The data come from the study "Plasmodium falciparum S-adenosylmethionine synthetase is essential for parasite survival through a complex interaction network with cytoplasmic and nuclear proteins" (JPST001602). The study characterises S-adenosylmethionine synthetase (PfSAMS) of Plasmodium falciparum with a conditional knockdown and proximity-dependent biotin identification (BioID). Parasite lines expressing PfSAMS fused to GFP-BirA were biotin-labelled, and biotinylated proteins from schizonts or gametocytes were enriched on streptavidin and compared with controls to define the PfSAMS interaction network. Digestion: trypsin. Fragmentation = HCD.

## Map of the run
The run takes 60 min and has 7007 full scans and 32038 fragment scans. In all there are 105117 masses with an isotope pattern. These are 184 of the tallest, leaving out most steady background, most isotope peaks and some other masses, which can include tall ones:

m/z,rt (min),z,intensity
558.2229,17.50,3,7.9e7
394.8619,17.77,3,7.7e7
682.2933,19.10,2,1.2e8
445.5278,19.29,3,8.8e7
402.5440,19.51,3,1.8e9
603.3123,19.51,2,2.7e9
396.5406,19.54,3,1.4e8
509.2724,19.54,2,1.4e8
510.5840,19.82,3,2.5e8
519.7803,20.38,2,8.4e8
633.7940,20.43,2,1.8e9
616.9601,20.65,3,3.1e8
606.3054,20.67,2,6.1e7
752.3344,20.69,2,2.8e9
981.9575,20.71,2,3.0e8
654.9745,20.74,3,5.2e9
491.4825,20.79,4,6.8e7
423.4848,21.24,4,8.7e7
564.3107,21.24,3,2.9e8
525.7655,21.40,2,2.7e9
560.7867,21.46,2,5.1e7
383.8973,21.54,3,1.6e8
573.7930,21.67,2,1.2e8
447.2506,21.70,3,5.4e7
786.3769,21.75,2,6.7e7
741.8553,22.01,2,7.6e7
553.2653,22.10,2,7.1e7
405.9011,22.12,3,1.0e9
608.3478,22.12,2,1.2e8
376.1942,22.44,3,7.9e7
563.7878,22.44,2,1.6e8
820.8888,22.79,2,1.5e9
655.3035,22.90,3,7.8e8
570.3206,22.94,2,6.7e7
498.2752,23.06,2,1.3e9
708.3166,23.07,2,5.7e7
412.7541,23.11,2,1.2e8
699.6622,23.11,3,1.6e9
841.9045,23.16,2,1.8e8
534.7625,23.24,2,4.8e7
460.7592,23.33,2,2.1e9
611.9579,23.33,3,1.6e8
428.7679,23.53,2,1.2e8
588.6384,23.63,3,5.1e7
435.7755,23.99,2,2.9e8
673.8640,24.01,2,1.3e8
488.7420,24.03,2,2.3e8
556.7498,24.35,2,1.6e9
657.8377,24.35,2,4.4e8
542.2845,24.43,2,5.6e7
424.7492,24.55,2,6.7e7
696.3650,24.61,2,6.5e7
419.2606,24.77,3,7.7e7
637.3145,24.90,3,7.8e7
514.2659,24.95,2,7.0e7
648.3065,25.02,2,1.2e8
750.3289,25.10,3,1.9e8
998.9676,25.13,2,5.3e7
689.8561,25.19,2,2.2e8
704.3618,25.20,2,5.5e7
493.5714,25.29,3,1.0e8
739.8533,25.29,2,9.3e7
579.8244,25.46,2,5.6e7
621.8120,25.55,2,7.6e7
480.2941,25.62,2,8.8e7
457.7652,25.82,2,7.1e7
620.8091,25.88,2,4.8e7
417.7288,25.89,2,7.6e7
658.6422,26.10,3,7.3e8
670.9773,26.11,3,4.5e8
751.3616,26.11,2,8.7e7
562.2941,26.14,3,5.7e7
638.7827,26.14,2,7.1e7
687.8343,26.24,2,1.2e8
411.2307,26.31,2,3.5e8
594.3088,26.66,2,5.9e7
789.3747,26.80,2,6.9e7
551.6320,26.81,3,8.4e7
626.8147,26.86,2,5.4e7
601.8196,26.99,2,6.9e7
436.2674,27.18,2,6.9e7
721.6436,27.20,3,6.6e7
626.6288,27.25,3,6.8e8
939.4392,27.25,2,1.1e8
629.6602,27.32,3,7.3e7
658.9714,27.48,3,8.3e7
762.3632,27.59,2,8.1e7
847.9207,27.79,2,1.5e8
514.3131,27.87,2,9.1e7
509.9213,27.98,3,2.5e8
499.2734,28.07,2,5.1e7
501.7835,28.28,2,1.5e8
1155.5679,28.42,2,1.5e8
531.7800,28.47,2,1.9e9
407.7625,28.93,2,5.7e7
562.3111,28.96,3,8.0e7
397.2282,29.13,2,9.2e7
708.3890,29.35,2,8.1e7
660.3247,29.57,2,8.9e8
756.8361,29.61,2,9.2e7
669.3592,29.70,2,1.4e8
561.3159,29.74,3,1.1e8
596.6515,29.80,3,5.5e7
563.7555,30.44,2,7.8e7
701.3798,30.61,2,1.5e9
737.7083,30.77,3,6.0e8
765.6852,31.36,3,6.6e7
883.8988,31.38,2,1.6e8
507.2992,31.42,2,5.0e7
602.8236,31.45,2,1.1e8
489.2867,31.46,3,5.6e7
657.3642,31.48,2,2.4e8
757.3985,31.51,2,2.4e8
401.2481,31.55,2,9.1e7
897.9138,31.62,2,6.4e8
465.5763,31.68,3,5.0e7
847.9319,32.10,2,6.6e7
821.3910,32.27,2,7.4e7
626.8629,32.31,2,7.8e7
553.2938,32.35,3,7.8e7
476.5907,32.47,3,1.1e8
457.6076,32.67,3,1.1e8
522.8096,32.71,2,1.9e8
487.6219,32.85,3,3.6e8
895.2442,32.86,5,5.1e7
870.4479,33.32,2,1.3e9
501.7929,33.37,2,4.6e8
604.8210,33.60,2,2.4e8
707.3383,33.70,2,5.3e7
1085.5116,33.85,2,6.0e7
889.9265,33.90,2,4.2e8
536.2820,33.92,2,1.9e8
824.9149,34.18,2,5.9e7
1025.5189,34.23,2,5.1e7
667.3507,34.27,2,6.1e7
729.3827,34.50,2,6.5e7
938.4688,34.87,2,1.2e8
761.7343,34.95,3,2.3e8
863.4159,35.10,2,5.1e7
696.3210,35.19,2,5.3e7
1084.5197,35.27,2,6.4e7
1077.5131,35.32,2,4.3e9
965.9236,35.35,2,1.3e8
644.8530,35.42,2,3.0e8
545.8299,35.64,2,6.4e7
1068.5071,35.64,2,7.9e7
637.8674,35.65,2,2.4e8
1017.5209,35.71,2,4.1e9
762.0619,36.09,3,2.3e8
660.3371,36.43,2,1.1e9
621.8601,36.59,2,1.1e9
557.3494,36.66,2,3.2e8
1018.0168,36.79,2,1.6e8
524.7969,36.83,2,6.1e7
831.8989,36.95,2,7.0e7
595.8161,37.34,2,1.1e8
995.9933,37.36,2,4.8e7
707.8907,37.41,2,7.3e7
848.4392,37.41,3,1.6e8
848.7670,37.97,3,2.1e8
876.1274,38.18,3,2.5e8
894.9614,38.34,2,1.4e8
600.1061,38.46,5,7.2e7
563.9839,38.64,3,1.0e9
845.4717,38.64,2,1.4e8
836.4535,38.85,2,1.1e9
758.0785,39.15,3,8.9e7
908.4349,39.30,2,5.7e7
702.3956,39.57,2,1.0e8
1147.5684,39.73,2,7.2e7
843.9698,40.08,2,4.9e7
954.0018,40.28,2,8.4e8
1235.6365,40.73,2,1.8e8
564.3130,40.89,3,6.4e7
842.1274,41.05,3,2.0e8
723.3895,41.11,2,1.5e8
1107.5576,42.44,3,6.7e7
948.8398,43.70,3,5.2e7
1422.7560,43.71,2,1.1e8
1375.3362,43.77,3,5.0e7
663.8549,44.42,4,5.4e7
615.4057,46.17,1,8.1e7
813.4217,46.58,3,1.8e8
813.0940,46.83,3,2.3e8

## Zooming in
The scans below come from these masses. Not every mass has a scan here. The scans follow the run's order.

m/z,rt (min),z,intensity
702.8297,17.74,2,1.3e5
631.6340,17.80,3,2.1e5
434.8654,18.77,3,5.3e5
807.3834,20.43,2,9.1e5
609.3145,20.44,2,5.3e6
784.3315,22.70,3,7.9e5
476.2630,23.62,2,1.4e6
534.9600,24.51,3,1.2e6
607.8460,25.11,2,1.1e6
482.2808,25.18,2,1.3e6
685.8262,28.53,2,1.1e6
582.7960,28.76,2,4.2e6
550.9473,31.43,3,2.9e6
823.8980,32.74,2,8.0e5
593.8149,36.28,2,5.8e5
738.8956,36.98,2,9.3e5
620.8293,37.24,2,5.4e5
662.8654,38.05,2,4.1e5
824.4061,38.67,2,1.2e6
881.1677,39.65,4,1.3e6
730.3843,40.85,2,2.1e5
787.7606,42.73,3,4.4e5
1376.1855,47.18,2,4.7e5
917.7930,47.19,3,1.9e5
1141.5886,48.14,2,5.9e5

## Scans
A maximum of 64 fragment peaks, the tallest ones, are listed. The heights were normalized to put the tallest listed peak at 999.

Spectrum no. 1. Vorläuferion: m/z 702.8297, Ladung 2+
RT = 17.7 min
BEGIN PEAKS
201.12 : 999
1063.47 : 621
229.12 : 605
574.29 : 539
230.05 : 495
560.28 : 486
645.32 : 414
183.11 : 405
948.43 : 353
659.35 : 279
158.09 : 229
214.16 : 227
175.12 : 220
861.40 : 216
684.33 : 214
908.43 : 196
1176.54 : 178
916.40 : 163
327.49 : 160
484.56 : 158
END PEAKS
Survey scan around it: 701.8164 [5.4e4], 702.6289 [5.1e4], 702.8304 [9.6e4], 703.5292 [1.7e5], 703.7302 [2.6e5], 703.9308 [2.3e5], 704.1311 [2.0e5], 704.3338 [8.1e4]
Labelled peaks: 201.12 is a2; 1063.47 is y10; 229.12 is b2; 574.29 is y5; 645.32 is y6; 948.43 is y9; 861.40 is y8; 1176.54 is y11
Sequence: EVLDSSEAPTNDK (prob. 0.99)

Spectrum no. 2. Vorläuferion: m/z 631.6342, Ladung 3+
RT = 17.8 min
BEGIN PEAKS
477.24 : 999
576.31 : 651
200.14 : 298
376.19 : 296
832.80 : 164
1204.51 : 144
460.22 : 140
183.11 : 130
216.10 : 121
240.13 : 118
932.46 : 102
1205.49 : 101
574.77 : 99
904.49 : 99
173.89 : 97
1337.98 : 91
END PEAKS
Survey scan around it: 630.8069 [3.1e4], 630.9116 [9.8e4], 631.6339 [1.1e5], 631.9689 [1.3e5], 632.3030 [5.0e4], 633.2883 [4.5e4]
Labelled peaks: 477.24 is y5; 576.31 is y6; 376.19 is y4; 1204.51 is b10; 460.22 is y5-NH3; 240.13 is b2-H2O; 904.49 is y9
Sequence: EKETENEETNIVTGSGR (prob. 0.90)

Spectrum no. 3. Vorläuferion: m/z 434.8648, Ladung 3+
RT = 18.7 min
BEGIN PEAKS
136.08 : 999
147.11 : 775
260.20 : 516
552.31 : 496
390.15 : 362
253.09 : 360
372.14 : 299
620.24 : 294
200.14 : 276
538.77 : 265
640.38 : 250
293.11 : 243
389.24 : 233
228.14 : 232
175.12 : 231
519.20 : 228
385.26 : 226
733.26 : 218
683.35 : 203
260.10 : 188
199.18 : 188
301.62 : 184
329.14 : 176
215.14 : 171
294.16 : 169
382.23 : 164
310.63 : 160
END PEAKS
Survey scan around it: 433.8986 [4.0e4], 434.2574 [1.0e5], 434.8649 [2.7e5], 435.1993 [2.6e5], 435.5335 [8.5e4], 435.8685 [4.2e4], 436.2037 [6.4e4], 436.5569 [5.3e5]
Labelled peaks: 136.08 is imm(Y); 147.11 is y1; 260.20 is y2; 552.31 is y4; 390.15 is b3; 253.09 is b2; 372.14 is b3-H2O; 620.24 is b5; 293.11 is internal YE; 389.24 is y3; 519.20 is b4; 733.26 is b6-H2O; 683.35 is y5; 260.10 is b4 2+; 301.62 is b5-H2O 2+; 310.63 is b5 2+
Sequence: DHHETMYELK (prob. 0.99)

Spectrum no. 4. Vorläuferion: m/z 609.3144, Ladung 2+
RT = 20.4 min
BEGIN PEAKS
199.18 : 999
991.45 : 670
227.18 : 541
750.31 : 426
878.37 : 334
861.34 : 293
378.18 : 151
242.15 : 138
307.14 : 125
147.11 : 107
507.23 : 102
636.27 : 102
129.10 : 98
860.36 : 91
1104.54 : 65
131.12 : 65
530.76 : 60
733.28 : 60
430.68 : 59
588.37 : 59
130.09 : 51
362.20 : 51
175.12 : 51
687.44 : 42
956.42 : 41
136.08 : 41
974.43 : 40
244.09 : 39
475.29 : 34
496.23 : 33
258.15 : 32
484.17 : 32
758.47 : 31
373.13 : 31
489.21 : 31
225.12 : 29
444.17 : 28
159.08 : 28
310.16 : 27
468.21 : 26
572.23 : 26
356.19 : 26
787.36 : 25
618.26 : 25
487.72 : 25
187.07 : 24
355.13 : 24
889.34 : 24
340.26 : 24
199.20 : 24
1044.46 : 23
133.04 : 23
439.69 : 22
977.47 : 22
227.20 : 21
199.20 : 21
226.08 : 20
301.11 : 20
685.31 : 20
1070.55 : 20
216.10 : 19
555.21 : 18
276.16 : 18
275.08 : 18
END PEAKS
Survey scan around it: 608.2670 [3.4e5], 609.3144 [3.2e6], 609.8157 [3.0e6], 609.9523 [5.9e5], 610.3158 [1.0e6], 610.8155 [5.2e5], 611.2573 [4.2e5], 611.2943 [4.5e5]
Labelled peaks: 199.18 is a2; 991.45 is y8; 227.18 is b2; 750.31 is y6; 878.37 is y7; 861.34 is y7-NH3; 378.18 is y3; 242.15 is internal IQ; 307.14 is y2; 147.11 is y1; 507.23 is y4; 636.27 is y5; 129.10 is y1-H2O; 860.36 is y7-H2O; 1104.54 is y9; 733.28 is y6-NH3; 430.68 is y7-H2O 2+; 130.09 is y1-NH3; 974.43 is y8-NH3; 244.09 is internal NE; 496.23 is y8 2+; 373.13 is internal NEE; 489.21 is y4-H2O; 444.17 is internal NEEA; 356.19 is internal IQN; 618.26 is y5-H2O; 487.72 is y8-NH3 2+; 355.13 is internal NEE-H2O; 340.26 is b3; 133.04 is imm(C(cam)); 439.69 is y7 2+; 226.08 is internal NE-H2O; 216.10 is internal NE-CO
Sequence: LIIQNEEAC(+57.02)K (prob. 0.99)

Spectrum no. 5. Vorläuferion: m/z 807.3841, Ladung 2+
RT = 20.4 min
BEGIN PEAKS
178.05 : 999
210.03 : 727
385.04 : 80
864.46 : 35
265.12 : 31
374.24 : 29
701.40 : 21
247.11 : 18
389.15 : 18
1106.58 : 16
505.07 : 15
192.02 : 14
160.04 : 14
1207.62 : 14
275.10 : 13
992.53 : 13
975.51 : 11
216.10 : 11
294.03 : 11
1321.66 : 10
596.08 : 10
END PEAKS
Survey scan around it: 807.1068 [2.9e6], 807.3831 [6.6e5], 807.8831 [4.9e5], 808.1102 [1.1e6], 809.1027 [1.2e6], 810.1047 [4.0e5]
Labelled peaks: 864.46 is y7; 265.12 is a2; 374.24 is y3; 701.40 is y6; 389.15 is b3-H2O; 1106.58 is y9; 1207.62 is y10; 275.10 is b2-H2O; 992.53 is y8; 975.51 is y8-NH3; 1321.66 is y11
Sequence: EYNTNQYNNVNIK (prob. 0.90)

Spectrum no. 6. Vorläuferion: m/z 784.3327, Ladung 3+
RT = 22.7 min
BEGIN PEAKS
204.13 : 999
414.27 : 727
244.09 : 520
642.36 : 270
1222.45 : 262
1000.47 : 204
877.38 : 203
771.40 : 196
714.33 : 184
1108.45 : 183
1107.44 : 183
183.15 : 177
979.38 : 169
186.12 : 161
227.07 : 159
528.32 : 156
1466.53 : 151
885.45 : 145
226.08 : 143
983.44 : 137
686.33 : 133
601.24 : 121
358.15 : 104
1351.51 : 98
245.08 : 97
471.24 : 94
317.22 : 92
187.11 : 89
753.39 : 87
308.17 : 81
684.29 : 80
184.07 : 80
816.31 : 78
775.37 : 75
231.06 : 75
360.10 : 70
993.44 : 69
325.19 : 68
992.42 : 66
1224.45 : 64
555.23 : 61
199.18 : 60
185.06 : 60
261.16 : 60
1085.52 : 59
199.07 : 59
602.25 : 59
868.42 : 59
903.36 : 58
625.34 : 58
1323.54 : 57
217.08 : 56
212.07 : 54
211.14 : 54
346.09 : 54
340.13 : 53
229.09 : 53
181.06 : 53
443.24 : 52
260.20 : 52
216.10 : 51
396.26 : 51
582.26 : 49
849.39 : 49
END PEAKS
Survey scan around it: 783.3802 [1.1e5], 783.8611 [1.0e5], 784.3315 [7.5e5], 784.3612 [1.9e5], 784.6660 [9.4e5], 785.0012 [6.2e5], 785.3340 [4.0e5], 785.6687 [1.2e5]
Labelled peaks: 204.13 is y2; 414.27 is y4; 244.09 is b2; 642.36 is y6; 1000.47 is y9; 877.38 is b7; 771.40 is y7; 714.33 is b6; 1108.45 is b9 isotope; 1107.44 is b9; 183.15 is internal PI-CO; 186.12 is y2-H2O; 227.07 is b2-NH3; 528.32 is y5; 1466.53 is b12; 885.45 is y8; 226.08 is b2-H2O; 983.44 is y9-NH3; 686.33 is a6; 601.24 is b5; 1351.51 is b11; 245.08 is internal DE; 471.24 is internal YGHL; 317.22 is y3; 187.11 is y2-NH3; 753.39 is y7-H2O; 308.17 is internal GHL; 231.06 is internal DD; 360.10 is internal DDE; 325.19 is internal NPI; 992.42 is b8; 868.42 is y8-NH3; 217.08 is internal DE-CO; 211.14 is internal PI; 346.09 is internal DDD; 229.09 is internal NN; 216.10 is a2; 849.39 is a7
Sequence: DQYGHLYDDDEDNENNPIGK (prob. 0.99)

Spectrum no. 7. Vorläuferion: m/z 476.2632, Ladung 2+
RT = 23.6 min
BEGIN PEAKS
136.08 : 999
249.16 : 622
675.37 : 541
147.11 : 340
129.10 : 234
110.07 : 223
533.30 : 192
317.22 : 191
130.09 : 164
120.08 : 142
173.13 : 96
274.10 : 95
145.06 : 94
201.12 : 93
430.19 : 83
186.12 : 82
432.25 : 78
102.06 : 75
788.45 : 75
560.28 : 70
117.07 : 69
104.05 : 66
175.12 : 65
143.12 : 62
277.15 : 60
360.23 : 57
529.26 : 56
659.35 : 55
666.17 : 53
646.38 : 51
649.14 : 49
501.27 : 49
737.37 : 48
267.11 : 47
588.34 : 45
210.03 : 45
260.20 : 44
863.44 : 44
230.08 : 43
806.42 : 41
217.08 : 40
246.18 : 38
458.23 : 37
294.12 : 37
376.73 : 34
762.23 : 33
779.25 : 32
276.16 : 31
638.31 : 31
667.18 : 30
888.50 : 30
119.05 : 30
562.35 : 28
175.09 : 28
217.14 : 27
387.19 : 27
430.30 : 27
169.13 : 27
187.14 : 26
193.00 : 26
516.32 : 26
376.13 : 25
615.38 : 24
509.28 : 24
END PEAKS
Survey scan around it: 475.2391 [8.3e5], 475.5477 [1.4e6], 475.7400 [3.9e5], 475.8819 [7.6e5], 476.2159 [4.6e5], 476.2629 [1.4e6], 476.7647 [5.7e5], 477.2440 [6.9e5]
Labelled peaks: 136.08 is imm(Y); 249.16 is a2; 675.37 is y6; 147.11 is y1; 129.10 is y1-H2O; 130.09 is y1-NH3; 173.13 is internal IS-CO; 201.12 is internal IS; 430.19 is internal SIDN; 788.45 is y7; 277.15 is b2; 360.23 is y3; 588.34 is y5; 230.08 is internal DN; 246.18 is y2; 458.23 is y4-NH3
Sequence: YISIDNVK (prob. 0.95)

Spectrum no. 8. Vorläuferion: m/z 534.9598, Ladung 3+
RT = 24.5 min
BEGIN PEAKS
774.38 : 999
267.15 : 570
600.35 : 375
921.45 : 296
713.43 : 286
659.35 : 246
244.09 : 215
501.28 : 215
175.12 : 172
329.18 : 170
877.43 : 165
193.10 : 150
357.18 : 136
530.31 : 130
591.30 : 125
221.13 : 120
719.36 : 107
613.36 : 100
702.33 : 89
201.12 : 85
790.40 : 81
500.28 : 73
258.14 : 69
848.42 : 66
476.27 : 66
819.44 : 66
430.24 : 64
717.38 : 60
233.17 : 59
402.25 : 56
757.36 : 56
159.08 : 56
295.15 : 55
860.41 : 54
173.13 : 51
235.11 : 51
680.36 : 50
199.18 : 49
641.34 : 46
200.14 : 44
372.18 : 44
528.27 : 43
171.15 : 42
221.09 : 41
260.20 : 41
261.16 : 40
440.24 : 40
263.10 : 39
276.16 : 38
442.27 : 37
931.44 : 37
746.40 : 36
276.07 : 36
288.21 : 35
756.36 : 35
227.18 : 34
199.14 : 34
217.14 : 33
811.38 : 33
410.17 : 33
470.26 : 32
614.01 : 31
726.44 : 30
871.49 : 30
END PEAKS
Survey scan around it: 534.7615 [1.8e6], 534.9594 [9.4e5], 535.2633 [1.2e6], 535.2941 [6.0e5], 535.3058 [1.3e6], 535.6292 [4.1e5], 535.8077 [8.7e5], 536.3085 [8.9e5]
Labelled peaks: 877.43 is y8; 591.30 is y5; 719.36 is y6; 613.36 is b5; 702.33 is y6-NH3; 790.40 is y7; 500.28 is b4; 258.14 is y2-H2O; 476.27 is y4; 860.41 is y8-NH3; 276.16 is y2; 726.44 is b6
Sequence: LKEELLSAQDSIEK (prob. 0.90)
Probably mixed in: GADIIVATPGR (2+, m/z 535.30): 175.12 is y1; 244.09 is b3; 357.18 is b4; 430.24 is y4; 470.26 is b5; 501.28 is y5; 600.35 is y6; 713.43 is y7

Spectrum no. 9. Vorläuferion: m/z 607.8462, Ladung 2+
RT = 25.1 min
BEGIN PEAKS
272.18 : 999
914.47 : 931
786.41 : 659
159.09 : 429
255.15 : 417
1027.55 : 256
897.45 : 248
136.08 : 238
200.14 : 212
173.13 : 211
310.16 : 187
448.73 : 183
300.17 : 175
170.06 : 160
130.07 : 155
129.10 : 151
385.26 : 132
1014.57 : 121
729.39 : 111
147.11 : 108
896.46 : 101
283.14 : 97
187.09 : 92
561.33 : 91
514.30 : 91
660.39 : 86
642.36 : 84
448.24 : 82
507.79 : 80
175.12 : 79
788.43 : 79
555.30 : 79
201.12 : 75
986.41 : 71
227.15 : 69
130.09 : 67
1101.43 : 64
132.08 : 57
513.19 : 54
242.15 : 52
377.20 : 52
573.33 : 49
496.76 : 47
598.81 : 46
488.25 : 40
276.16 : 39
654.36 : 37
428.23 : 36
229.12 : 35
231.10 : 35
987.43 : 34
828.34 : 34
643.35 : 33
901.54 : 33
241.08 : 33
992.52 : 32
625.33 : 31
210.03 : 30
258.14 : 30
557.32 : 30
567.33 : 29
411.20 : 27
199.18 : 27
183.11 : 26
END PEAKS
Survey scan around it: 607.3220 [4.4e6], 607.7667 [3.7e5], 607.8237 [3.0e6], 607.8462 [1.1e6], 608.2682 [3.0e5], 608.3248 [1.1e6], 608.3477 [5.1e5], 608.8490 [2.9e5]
Labelled peaks: nothing assigned
Sequence: no confident match
Part of the spectrum fits: WLQGSQELPR (2+, m/z 607.32): 175.12 is y1; 300.17 is b2; 385.26 is y3; 428.23 is b3; 514.30 is y4; 642.36 is y5; 729.39 is y6; 786.41 is y7; 914.47 is y8; 1027.55 is y9

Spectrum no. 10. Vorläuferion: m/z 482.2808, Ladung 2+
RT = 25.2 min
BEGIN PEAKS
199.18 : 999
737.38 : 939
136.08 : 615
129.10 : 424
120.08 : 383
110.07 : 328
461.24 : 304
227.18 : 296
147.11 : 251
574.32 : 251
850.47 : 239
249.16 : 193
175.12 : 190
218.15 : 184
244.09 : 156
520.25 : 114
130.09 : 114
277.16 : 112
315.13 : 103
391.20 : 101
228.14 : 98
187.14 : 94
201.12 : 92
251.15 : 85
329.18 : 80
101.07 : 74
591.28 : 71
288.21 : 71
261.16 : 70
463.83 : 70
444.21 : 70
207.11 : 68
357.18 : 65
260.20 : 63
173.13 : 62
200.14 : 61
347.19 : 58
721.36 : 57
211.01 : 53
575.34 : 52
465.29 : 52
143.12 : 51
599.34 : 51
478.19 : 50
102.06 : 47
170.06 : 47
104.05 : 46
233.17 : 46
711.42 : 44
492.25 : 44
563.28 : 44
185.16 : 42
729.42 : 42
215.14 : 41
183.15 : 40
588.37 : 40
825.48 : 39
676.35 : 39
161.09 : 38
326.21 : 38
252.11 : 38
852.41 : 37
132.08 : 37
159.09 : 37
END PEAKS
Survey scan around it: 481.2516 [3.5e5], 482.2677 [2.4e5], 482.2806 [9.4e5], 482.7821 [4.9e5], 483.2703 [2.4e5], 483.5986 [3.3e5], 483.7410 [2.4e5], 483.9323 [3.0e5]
Labelled peaks: 199.18 is a2; 737.38 is y6; 136.08 is imm(Y); 129.10 is y1-H2O; 461.24 is y4; 227.18 is b2; 147.11 is y1; 574.32 is y5; 850.47 is y7; 249.16 is internal LY-CO; 218.15 is y2; 244.09 is internal NE; 130.09 is y1-NH3; 277.16 is internal LY; 315.13 is internal NEA; 228.14 is internal IN; 201.12 is y2-NH3; 329.18 is y3-H2O; 444.21 is y4-NH3; 357.18 is internal INE; 200.14 is y2-H2O; 347.19 is y3; 102.06 is imm(E)
Sequence: LLYINEAK (prob. 0.99)

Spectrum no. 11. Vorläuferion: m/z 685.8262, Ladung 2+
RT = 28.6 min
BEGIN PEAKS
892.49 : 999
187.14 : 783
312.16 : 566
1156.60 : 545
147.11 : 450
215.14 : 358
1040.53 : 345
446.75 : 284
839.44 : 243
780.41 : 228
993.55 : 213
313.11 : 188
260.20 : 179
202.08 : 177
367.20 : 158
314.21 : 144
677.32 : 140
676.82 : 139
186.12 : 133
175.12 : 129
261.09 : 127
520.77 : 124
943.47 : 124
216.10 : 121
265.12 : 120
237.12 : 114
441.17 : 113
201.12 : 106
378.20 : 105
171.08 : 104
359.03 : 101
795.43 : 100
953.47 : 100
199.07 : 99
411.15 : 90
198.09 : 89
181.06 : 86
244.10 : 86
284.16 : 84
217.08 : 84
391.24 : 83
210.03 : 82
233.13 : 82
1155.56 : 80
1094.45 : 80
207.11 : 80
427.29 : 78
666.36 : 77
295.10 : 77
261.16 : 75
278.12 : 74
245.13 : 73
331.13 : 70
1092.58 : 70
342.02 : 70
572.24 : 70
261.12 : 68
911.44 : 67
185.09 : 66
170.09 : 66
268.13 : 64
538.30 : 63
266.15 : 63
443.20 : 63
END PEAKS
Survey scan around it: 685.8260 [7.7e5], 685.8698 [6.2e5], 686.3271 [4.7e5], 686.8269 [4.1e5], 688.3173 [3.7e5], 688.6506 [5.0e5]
Labelled peaks: 147.11 is y1; 1040.53 is y8; 780.41 is y6; 313.11 is b3-H2O; 260.20 is y2; 677.32 is parent-H2O 2+ isotope; 676.82 is parent-H2O 2+; 520.77 is y8 2+; 943.47 is y7; 216.10 is b2; 199.07 is b2-NH3; 411.15 is b4-NH3; 198.09 is b2-H2O; 391.24 is y3; 1155.56 is y9; 1094.45 is b9-NH3; 666.36 is y5; 331.13 is b3; 538.30 is y4
Sequence: QSDPYNQFMIK (prob. 0.99)
Probably mixed in: TIYTPGSTVLYR (2+, m/z 685.87): 175.12 is y1; 215.14 is b2; 378.20 is b3; 892.49 is y8; 993.55 is y9; 1156.60 is y10

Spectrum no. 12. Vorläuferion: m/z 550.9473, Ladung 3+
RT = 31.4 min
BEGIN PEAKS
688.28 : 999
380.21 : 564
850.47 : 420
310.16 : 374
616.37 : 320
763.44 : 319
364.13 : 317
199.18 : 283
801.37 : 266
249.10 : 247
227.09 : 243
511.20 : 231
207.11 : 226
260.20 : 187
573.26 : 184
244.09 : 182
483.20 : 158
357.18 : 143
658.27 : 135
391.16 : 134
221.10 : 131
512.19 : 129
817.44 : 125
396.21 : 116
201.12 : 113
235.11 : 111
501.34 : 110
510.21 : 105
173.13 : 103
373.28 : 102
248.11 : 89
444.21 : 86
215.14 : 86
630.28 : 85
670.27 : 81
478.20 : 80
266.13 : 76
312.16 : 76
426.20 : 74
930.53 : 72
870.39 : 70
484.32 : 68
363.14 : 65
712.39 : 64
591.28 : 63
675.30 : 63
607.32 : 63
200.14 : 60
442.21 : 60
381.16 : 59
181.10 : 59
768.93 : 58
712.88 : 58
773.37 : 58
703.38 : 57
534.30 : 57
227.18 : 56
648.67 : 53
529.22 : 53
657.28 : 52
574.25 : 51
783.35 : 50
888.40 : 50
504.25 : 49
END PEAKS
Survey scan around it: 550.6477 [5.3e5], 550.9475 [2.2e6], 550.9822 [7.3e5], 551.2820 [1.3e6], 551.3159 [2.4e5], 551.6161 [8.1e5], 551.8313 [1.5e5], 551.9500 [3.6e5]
Labelled peaks: 688.28 is b6; 850.47 is y7; 616.37 is y5; 763.44 is y6; 801.37 is b7; 260.20 is y2; 573.26 is b5; 357.18 is internal DQI; 391.16 is internal FDQ; 501.34 is y4; 373.28 is y3; 444.21 is b4; 670.27 is b6-H2O; 478.20 is internal SFDQ; 426.20 is b4-H2O; 870.39 is b8-H2O; 484.32 is y4-NH3; 773.37 is a7; 783.35 is b7-H2O; 888.40 is b8; 504.25 is internal FDQI
Sequence: KGEEEDISFDQILK (prob. 0.99)

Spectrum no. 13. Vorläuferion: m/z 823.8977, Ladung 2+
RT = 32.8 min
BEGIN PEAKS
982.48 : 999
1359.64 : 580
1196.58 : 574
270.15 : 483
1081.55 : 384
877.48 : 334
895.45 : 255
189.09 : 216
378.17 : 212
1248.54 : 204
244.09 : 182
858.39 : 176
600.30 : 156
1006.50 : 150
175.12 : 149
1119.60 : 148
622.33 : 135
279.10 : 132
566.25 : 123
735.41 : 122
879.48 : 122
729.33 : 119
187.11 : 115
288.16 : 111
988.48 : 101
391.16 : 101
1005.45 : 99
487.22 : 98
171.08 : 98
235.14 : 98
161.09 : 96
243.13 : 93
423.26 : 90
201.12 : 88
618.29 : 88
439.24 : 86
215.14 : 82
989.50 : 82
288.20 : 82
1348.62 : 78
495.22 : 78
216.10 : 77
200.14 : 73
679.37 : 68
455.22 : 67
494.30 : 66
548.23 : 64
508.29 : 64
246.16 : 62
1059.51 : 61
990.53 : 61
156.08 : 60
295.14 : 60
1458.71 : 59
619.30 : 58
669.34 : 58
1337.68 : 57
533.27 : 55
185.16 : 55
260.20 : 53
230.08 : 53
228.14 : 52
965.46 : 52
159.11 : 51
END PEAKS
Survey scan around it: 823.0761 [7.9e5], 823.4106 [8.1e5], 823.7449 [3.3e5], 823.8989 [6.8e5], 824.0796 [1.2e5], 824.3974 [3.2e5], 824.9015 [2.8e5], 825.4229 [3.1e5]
Labelled peaks: 982.48 is y8; 1359.64 is y11; 1196.58 is y10; 270.15 is b3-H2O; 1081.55 is y9; 895.45 is y7; 189.09 is b2; 378.17 is internal VYD; 175.12 is y1; 622.33 is y5; 279.10 is internal YD; 566.25 is b5; 735.41 is y6; 187.11 is internal SV; 288.16 is b3; 171.08 is b2-H2O; 161.09 is a2; 200.14 is internal IN-CO; 548.23 is b5-H2O; 508.29 is y4; 1458.71 is y12; 228.14 is internal IN; 965.46 is y8-NH3; 159.11 is internal SV-CO
Sequence: TSVYDVSC(+57.02)INSFVR (prob. 0.99)
Probably mixed in: KNEDIEEFQDVIEPTNAAYIK (3+, m/z 822.74): 260.20 is y2; 423.26 is y3; 487.22 is b4; 600.30 is b5; 679.37 is y6; 858.39 is b7; 877.48 is y8; 1005.45 is b8; 1248.54 is b10

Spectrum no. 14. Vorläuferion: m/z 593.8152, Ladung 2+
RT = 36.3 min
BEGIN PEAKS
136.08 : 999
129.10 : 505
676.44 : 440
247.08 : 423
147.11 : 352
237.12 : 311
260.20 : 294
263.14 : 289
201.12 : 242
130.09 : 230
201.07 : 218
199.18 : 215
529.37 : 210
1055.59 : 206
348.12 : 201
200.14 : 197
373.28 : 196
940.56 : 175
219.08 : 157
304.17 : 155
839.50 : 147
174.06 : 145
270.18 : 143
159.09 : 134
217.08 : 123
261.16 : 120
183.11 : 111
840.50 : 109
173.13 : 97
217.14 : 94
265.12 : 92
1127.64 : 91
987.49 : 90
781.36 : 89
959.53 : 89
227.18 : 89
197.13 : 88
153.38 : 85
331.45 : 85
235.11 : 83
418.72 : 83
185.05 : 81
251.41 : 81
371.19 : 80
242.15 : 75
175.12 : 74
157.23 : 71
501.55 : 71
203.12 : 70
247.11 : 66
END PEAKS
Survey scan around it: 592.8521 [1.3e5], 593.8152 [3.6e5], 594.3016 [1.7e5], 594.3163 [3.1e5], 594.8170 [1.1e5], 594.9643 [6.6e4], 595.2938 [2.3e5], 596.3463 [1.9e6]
Labelled peaks: 136.08 is imm(Y); 129.10 is y1-H2O; 676.44 is y6; 247.08 is b2; 147.11 is y1; 237.12 is internal TY-CO; 260.20 is y2; 130.09 is y1-NH3; 199.18 is internal IL-CO; 529.37 is y5; 1055.59 is y9; 348.12 is b3; 373.28 is y3; 940.56 is y8; 219.08 is a2; 304.17 is internal FGV; 839.50 is y7; 270.18 is internal GVI; 217.08 is internal DT; 265.12 is internal TY; 227.18 is internal IL
Sequence: MDTYFGVILK (prob. 0.99)

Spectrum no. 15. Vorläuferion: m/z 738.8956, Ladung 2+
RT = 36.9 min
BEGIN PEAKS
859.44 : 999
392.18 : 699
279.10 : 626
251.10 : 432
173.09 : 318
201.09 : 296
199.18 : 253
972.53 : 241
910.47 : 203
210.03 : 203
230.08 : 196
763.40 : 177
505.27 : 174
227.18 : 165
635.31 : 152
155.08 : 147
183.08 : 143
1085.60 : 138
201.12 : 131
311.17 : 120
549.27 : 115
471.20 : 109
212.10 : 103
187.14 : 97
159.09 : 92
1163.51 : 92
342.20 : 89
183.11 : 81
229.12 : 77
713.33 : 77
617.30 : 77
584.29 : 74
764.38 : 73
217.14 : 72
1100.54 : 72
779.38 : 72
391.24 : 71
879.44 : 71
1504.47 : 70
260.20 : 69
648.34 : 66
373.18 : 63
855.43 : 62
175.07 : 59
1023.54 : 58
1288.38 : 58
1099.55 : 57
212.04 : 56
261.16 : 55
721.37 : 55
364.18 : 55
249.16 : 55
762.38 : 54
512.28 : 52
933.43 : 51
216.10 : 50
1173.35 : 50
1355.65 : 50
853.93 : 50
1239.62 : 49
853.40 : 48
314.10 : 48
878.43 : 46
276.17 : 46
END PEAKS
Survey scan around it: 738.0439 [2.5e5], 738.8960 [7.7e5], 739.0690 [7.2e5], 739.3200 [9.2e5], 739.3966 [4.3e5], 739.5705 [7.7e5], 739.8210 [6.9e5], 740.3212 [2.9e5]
Labelled peaks: 859.44 is y7; 392.18 is b3; 279.10 is b2; 251.10 is a2; 199.18 is internal IL-CO; 972.53 is y8; 505.27 is b4; 227.18 is internal IL; 1085.60 is y9; 311.17 is internal PNV; 549.27 is y4; 471.20 is internal PNVC(+57.02); 212.10 is internal PN; 713.33 is internal PNVC(+57.02)IE; 584.29 is internal PNVC(+57.02)I; 648.34 is y5; 373.18 is y6-NH3 2+; 364.18 is a3; 762.38 is y6
Sequence: DYILIPNVC(+57.02)IEK (prob. 0.99)

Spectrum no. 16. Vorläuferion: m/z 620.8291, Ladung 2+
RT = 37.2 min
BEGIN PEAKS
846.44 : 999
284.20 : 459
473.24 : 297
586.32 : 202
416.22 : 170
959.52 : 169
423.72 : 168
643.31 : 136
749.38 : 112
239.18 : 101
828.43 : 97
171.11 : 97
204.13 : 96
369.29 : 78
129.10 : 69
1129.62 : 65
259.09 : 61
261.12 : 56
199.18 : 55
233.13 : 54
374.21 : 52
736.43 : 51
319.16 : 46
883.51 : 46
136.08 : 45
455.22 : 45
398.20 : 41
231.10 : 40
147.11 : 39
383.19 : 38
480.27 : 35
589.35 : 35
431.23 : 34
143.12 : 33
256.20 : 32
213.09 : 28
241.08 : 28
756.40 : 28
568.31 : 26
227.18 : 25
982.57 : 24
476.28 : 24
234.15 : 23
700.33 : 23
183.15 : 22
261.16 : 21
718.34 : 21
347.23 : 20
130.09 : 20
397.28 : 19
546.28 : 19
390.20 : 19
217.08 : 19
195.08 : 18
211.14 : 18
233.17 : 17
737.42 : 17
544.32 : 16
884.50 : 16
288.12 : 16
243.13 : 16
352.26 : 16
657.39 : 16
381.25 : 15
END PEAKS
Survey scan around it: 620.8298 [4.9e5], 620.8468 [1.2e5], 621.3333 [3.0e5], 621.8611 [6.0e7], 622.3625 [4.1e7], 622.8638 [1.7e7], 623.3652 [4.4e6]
Labelled peaks: 129.10 is y1-H2O; 259.09 is b2; 736.43 is y6; 883.51 is y7; 231.10 is a2; 147.11 is y1; 589.35 is y5; 241.08 is b2-H2O; 982.57 is y8; 476.28 is y4; 234.15 is y2; 347.23 is y3; 130.09 is y1-NH3
Sequence: EEVFFIELSK (prob. 0.90)

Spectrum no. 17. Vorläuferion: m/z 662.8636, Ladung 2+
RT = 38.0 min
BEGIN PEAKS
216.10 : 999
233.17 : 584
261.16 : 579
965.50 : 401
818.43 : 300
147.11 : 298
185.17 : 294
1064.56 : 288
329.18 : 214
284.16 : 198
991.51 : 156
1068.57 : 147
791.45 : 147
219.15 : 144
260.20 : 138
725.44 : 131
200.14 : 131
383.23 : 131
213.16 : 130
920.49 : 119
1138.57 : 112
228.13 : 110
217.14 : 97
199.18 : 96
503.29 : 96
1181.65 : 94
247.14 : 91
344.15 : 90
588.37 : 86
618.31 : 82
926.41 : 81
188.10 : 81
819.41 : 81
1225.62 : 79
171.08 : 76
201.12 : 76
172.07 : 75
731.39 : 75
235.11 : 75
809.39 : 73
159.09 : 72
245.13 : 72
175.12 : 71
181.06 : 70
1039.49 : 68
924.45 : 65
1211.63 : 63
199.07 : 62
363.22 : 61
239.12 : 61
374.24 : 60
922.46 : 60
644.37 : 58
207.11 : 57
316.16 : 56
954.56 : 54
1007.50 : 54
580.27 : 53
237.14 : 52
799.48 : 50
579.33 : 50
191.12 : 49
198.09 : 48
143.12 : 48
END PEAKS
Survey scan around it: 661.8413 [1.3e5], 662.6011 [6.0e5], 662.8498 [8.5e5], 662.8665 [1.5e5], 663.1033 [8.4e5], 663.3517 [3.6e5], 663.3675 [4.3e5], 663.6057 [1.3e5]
Labelled peaks: 233.17 is a2; 261.16 is b2; 965.50 is y8; 818.43 is y7; 147.11 is y1; 1064.56 is y9; 260.20 is y2; 503.29 is y4; 618.31 is y5; 731.39 is y6; 1211.63 is y10; 374.24 is y3
Sequence: IFVFSLDENIK (prob. 0.99)
Probably mixed in: TNIVLDDVHTNMLIDDIHTNILK (4+, m/z 662.60): 216.10 is b2; 329.18 is b3; 588.37 is y5; 725.44 is y6; 1068.57 is y9; 1181.65 is y10

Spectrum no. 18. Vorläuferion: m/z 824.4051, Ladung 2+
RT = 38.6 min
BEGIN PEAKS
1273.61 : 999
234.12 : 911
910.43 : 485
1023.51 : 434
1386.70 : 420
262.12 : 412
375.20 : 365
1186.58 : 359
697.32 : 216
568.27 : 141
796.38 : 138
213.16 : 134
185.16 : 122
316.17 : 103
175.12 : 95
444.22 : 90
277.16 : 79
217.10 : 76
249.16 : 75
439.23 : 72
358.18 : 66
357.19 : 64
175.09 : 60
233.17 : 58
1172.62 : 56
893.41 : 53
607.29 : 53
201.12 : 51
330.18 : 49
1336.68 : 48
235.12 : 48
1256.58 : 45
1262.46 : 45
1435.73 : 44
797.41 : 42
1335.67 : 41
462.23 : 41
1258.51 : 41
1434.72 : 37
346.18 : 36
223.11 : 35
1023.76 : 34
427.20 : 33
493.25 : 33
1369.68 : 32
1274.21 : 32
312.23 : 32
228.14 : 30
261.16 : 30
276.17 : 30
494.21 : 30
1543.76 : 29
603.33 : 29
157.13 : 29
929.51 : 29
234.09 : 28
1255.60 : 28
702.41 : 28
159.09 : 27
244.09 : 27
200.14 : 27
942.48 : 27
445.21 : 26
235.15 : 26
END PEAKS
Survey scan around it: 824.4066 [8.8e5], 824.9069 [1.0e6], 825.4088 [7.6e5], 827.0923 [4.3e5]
Labelled peaks: 1273.61 is y10; 234.12 is a2; 910.43 is y7; 1023.51 is y8; 1386.70 is y11; 262.12 is b2; 375.20 is b3; 1186.58 is y9; 697.32 is y5; 568.27 is y4; 796.38 is y6; 175.12 is y1; 444.22 is b4-H2O; 277.16 is internal YL; 249.16 is internal YL-CO; 439.23 is y3; 358.18 is b3-NH3; 357.19 is b3-H2O; 233.17 is internal FL-CO; 607.29 is b5-H2O; 201.12 is internal LS; 1256.58 is y10-NH3; 462.23 is b4; 228.14 is internal LN; 261.16 is internal FL; 276.17 is y2; 1255.60 is y10-H2O; 200.14 is internal LN-CO; 445.21 is b4-NH3
Sequence: NFLSYLNVEEYTR (prob. 0.99)
Probably mixed in: IVVYDQNIVDLIDK (2+, m/z 823.96): 213.16 is b2; 312.23 is b3; 603.33 is y5; 702.41 is y6; 1172.62 is y10

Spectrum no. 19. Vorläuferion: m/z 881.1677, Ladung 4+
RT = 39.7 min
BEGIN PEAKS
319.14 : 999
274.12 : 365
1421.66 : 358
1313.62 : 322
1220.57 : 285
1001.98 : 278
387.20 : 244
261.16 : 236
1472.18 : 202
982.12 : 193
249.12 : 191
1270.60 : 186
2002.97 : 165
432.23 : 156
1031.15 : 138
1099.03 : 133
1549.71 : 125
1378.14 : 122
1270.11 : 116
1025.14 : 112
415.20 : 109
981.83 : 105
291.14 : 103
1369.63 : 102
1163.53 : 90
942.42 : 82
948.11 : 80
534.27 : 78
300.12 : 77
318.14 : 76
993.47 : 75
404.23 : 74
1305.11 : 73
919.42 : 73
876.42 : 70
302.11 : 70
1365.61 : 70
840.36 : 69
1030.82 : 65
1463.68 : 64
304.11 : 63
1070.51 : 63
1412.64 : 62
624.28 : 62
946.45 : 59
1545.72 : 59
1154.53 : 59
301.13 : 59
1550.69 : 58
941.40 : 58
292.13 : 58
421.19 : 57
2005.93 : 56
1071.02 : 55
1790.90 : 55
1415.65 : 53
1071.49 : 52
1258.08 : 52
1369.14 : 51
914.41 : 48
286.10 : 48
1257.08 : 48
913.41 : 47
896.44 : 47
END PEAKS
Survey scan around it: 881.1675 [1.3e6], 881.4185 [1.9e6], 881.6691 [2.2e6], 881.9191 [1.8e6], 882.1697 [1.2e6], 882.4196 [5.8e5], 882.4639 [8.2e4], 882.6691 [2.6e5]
Labelled peaks: nothing assigned
Sequence: unidentified

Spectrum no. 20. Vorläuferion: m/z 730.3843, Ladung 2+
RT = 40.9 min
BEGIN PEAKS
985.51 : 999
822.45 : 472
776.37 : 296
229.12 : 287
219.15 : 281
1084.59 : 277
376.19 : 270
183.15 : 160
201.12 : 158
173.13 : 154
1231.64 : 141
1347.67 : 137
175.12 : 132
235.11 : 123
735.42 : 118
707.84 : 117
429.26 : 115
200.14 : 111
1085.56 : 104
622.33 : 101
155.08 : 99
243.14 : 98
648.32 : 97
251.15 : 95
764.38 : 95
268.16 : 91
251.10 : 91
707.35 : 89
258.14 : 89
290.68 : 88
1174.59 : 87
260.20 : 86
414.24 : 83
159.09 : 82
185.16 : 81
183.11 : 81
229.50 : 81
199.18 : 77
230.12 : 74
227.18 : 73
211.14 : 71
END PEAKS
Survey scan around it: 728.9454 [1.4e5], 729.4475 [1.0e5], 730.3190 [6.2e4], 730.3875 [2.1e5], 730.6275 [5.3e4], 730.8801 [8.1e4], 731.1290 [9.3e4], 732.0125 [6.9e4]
Labelled peaks: 985.51 is y8; 822.45 is y7; 229.12 is b2; 1084.59 is y9; 376.19 is b3; 201.12 is a2; 1231.64 is y10; 175.12 is y1; 235.11 is internal FS; 735.42 is y6; 622.33 is y5; 251.10 is internal YS; 707.35 is b6-H2O
Sequence: IDFVYSLNVFSR (prob. 0.99)

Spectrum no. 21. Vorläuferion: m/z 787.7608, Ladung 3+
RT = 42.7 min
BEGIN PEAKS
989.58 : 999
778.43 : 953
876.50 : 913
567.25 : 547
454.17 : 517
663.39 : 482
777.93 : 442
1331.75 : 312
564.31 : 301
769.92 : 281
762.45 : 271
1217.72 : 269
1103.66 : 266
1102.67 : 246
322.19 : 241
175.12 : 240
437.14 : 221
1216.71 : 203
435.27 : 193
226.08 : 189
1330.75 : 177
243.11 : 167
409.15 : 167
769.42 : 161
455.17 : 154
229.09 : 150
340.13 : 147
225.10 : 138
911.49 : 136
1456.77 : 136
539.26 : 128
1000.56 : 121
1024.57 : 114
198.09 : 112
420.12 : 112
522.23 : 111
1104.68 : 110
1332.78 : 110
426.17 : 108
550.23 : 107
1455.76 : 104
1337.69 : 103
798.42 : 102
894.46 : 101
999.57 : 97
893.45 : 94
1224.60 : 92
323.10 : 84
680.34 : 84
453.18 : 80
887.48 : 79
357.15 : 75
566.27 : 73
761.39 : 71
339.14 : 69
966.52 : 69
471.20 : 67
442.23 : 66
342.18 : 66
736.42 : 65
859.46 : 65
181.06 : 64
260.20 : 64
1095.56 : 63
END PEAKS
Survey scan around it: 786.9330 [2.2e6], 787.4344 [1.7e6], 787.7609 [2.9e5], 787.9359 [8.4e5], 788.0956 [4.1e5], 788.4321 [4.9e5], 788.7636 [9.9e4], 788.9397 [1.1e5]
Labelled peaks: 911.49 is b8; 1024.57 is b9; 1337.69 is y11; 798.42 is b7; 894.46 is b8-NH3; 1224.60 is y10; 887.48 is y15-H2O 2+; 966.52 is y8; 736.42 is y6; 260.20 is y2; 1095.56 is y9
Sequence: KIDVNNNLIIEETEIESFLK (prob. 0.90)

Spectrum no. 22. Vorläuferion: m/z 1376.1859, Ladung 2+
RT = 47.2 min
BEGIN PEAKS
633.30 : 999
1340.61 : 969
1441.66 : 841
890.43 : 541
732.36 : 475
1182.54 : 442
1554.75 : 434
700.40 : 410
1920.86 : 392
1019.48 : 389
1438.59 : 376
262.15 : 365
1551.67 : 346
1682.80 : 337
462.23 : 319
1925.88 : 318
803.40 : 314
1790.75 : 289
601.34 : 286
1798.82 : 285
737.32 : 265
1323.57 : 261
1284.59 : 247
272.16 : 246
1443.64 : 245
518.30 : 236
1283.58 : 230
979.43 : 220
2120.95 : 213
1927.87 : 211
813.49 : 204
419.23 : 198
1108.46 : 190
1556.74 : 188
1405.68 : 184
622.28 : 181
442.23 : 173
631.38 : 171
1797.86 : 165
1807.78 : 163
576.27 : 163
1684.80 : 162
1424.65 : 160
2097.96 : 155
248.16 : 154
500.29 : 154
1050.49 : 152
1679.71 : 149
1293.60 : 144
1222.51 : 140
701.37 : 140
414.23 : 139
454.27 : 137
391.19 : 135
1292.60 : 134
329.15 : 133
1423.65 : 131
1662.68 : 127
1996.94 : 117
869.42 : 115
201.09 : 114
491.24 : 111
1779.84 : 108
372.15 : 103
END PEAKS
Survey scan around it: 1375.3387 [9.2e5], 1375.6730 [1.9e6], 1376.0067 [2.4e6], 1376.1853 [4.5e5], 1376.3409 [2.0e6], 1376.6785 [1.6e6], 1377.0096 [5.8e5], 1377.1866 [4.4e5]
Labelled peaks: 700.40 is b7-H2O; 1920.86 is y16; 1438.59 is y12; 1551.67 is y13; 1790.75 is y15-NH3; 737.32 is y6; 1323.57 is y11; 272.16 is b3; 518.30 is b5; 979.43 is y8; 2120.95 is y18; 813.49 is b8-H2O; 419.23 is b4; 1108.46 is y9; 622.28 is y5; 631.38 is b6; 1807.78 is y15; 248.16 is y2; 500.29 is b5-H2O; 1679.71 is y14; 1222.51 is y10; 1662.68 is y14-NH3; 491.24 is y4; 372.15 is internal ENQ
Sequence: TAVFVLSILQQLDTNENQDMQDTK (prob. 0.99)

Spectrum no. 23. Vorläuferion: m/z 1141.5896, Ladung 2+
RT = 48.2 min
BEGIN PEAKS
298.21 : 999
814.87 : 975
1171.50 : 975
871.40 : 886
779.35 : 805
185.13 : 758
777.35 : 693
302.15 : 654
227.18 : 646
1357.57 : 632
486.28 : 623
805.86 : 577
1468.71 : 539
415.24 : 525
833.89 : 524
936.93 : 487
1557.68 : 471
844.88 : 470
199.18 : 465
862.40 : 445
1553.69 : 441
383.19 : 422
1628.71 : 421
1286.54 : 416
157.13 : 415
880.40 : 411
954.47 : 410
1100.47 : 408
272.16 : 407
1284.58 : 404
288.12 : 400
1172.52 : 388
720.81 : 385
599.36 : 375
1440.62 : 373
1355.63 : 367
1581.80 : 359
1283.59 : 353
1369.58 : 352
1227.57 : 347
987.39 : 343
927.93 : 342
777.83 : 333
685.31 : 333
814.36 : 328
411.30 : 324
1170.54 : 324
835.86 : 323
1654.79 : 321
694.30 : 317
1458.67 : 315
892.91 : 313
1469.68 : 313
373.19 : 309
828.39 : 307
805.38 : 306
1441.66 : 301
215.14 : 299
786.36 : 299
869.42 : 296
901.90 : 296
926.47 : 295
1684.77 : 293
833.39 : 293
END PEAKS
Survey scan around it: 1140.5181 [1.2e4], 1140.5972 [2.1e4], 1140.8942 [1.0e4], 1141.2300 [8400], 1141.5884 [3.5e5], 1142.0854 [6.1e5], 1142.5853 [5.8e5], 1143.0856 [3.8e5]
Labelled peaks: nothing assigned
Sequence: no reliable match

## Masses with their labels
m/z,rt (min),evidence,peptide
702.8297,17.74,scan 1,EVLDSSEAPTNDK
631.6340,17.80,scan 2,EKETENEETNIVTGSGR
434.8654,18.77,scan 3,DHHETMYELK
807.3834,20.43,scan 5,EYNTNQYNNVNIK
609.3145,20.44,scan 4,LIIQNEEAC(+57.02)K
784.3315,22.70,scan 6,DQYGHLYDDDEDNENNPIGK
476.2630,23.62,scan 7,YISIDNVK
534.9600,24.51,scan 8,LKEELLSAQDSIEK
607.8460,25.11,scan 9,unknown
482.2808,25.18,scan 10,LLYINEAK
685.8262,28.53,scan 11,QSDPYNQFMIK
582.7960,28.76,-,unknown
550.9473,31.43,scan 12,KGEEEDISFDQILK
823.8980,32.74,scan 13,TSVYDVSC(+57.02)INSFVR
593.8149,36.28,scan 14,MDTYFGVILK
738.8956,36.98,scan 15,DYILIPNVC(+57.02)IEK
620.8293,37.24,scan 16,EEVFFIELSK
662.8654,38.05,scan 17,IFVFSLDENIK
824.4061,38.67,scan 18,NFLSYLNVEEYTR
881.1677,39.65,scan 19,unknown
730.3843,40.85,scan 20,IDFVYSLNVFSR
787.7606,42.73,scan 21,KIDVNNNLIIEETEIESFLK
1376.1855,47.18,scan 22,TAVFVLSILQQLDTNENQDMQDTK
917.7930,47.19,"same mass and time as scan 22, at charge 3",TAVFVLSILQQLDTNENQDMQDTK
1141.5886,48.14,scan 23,unknown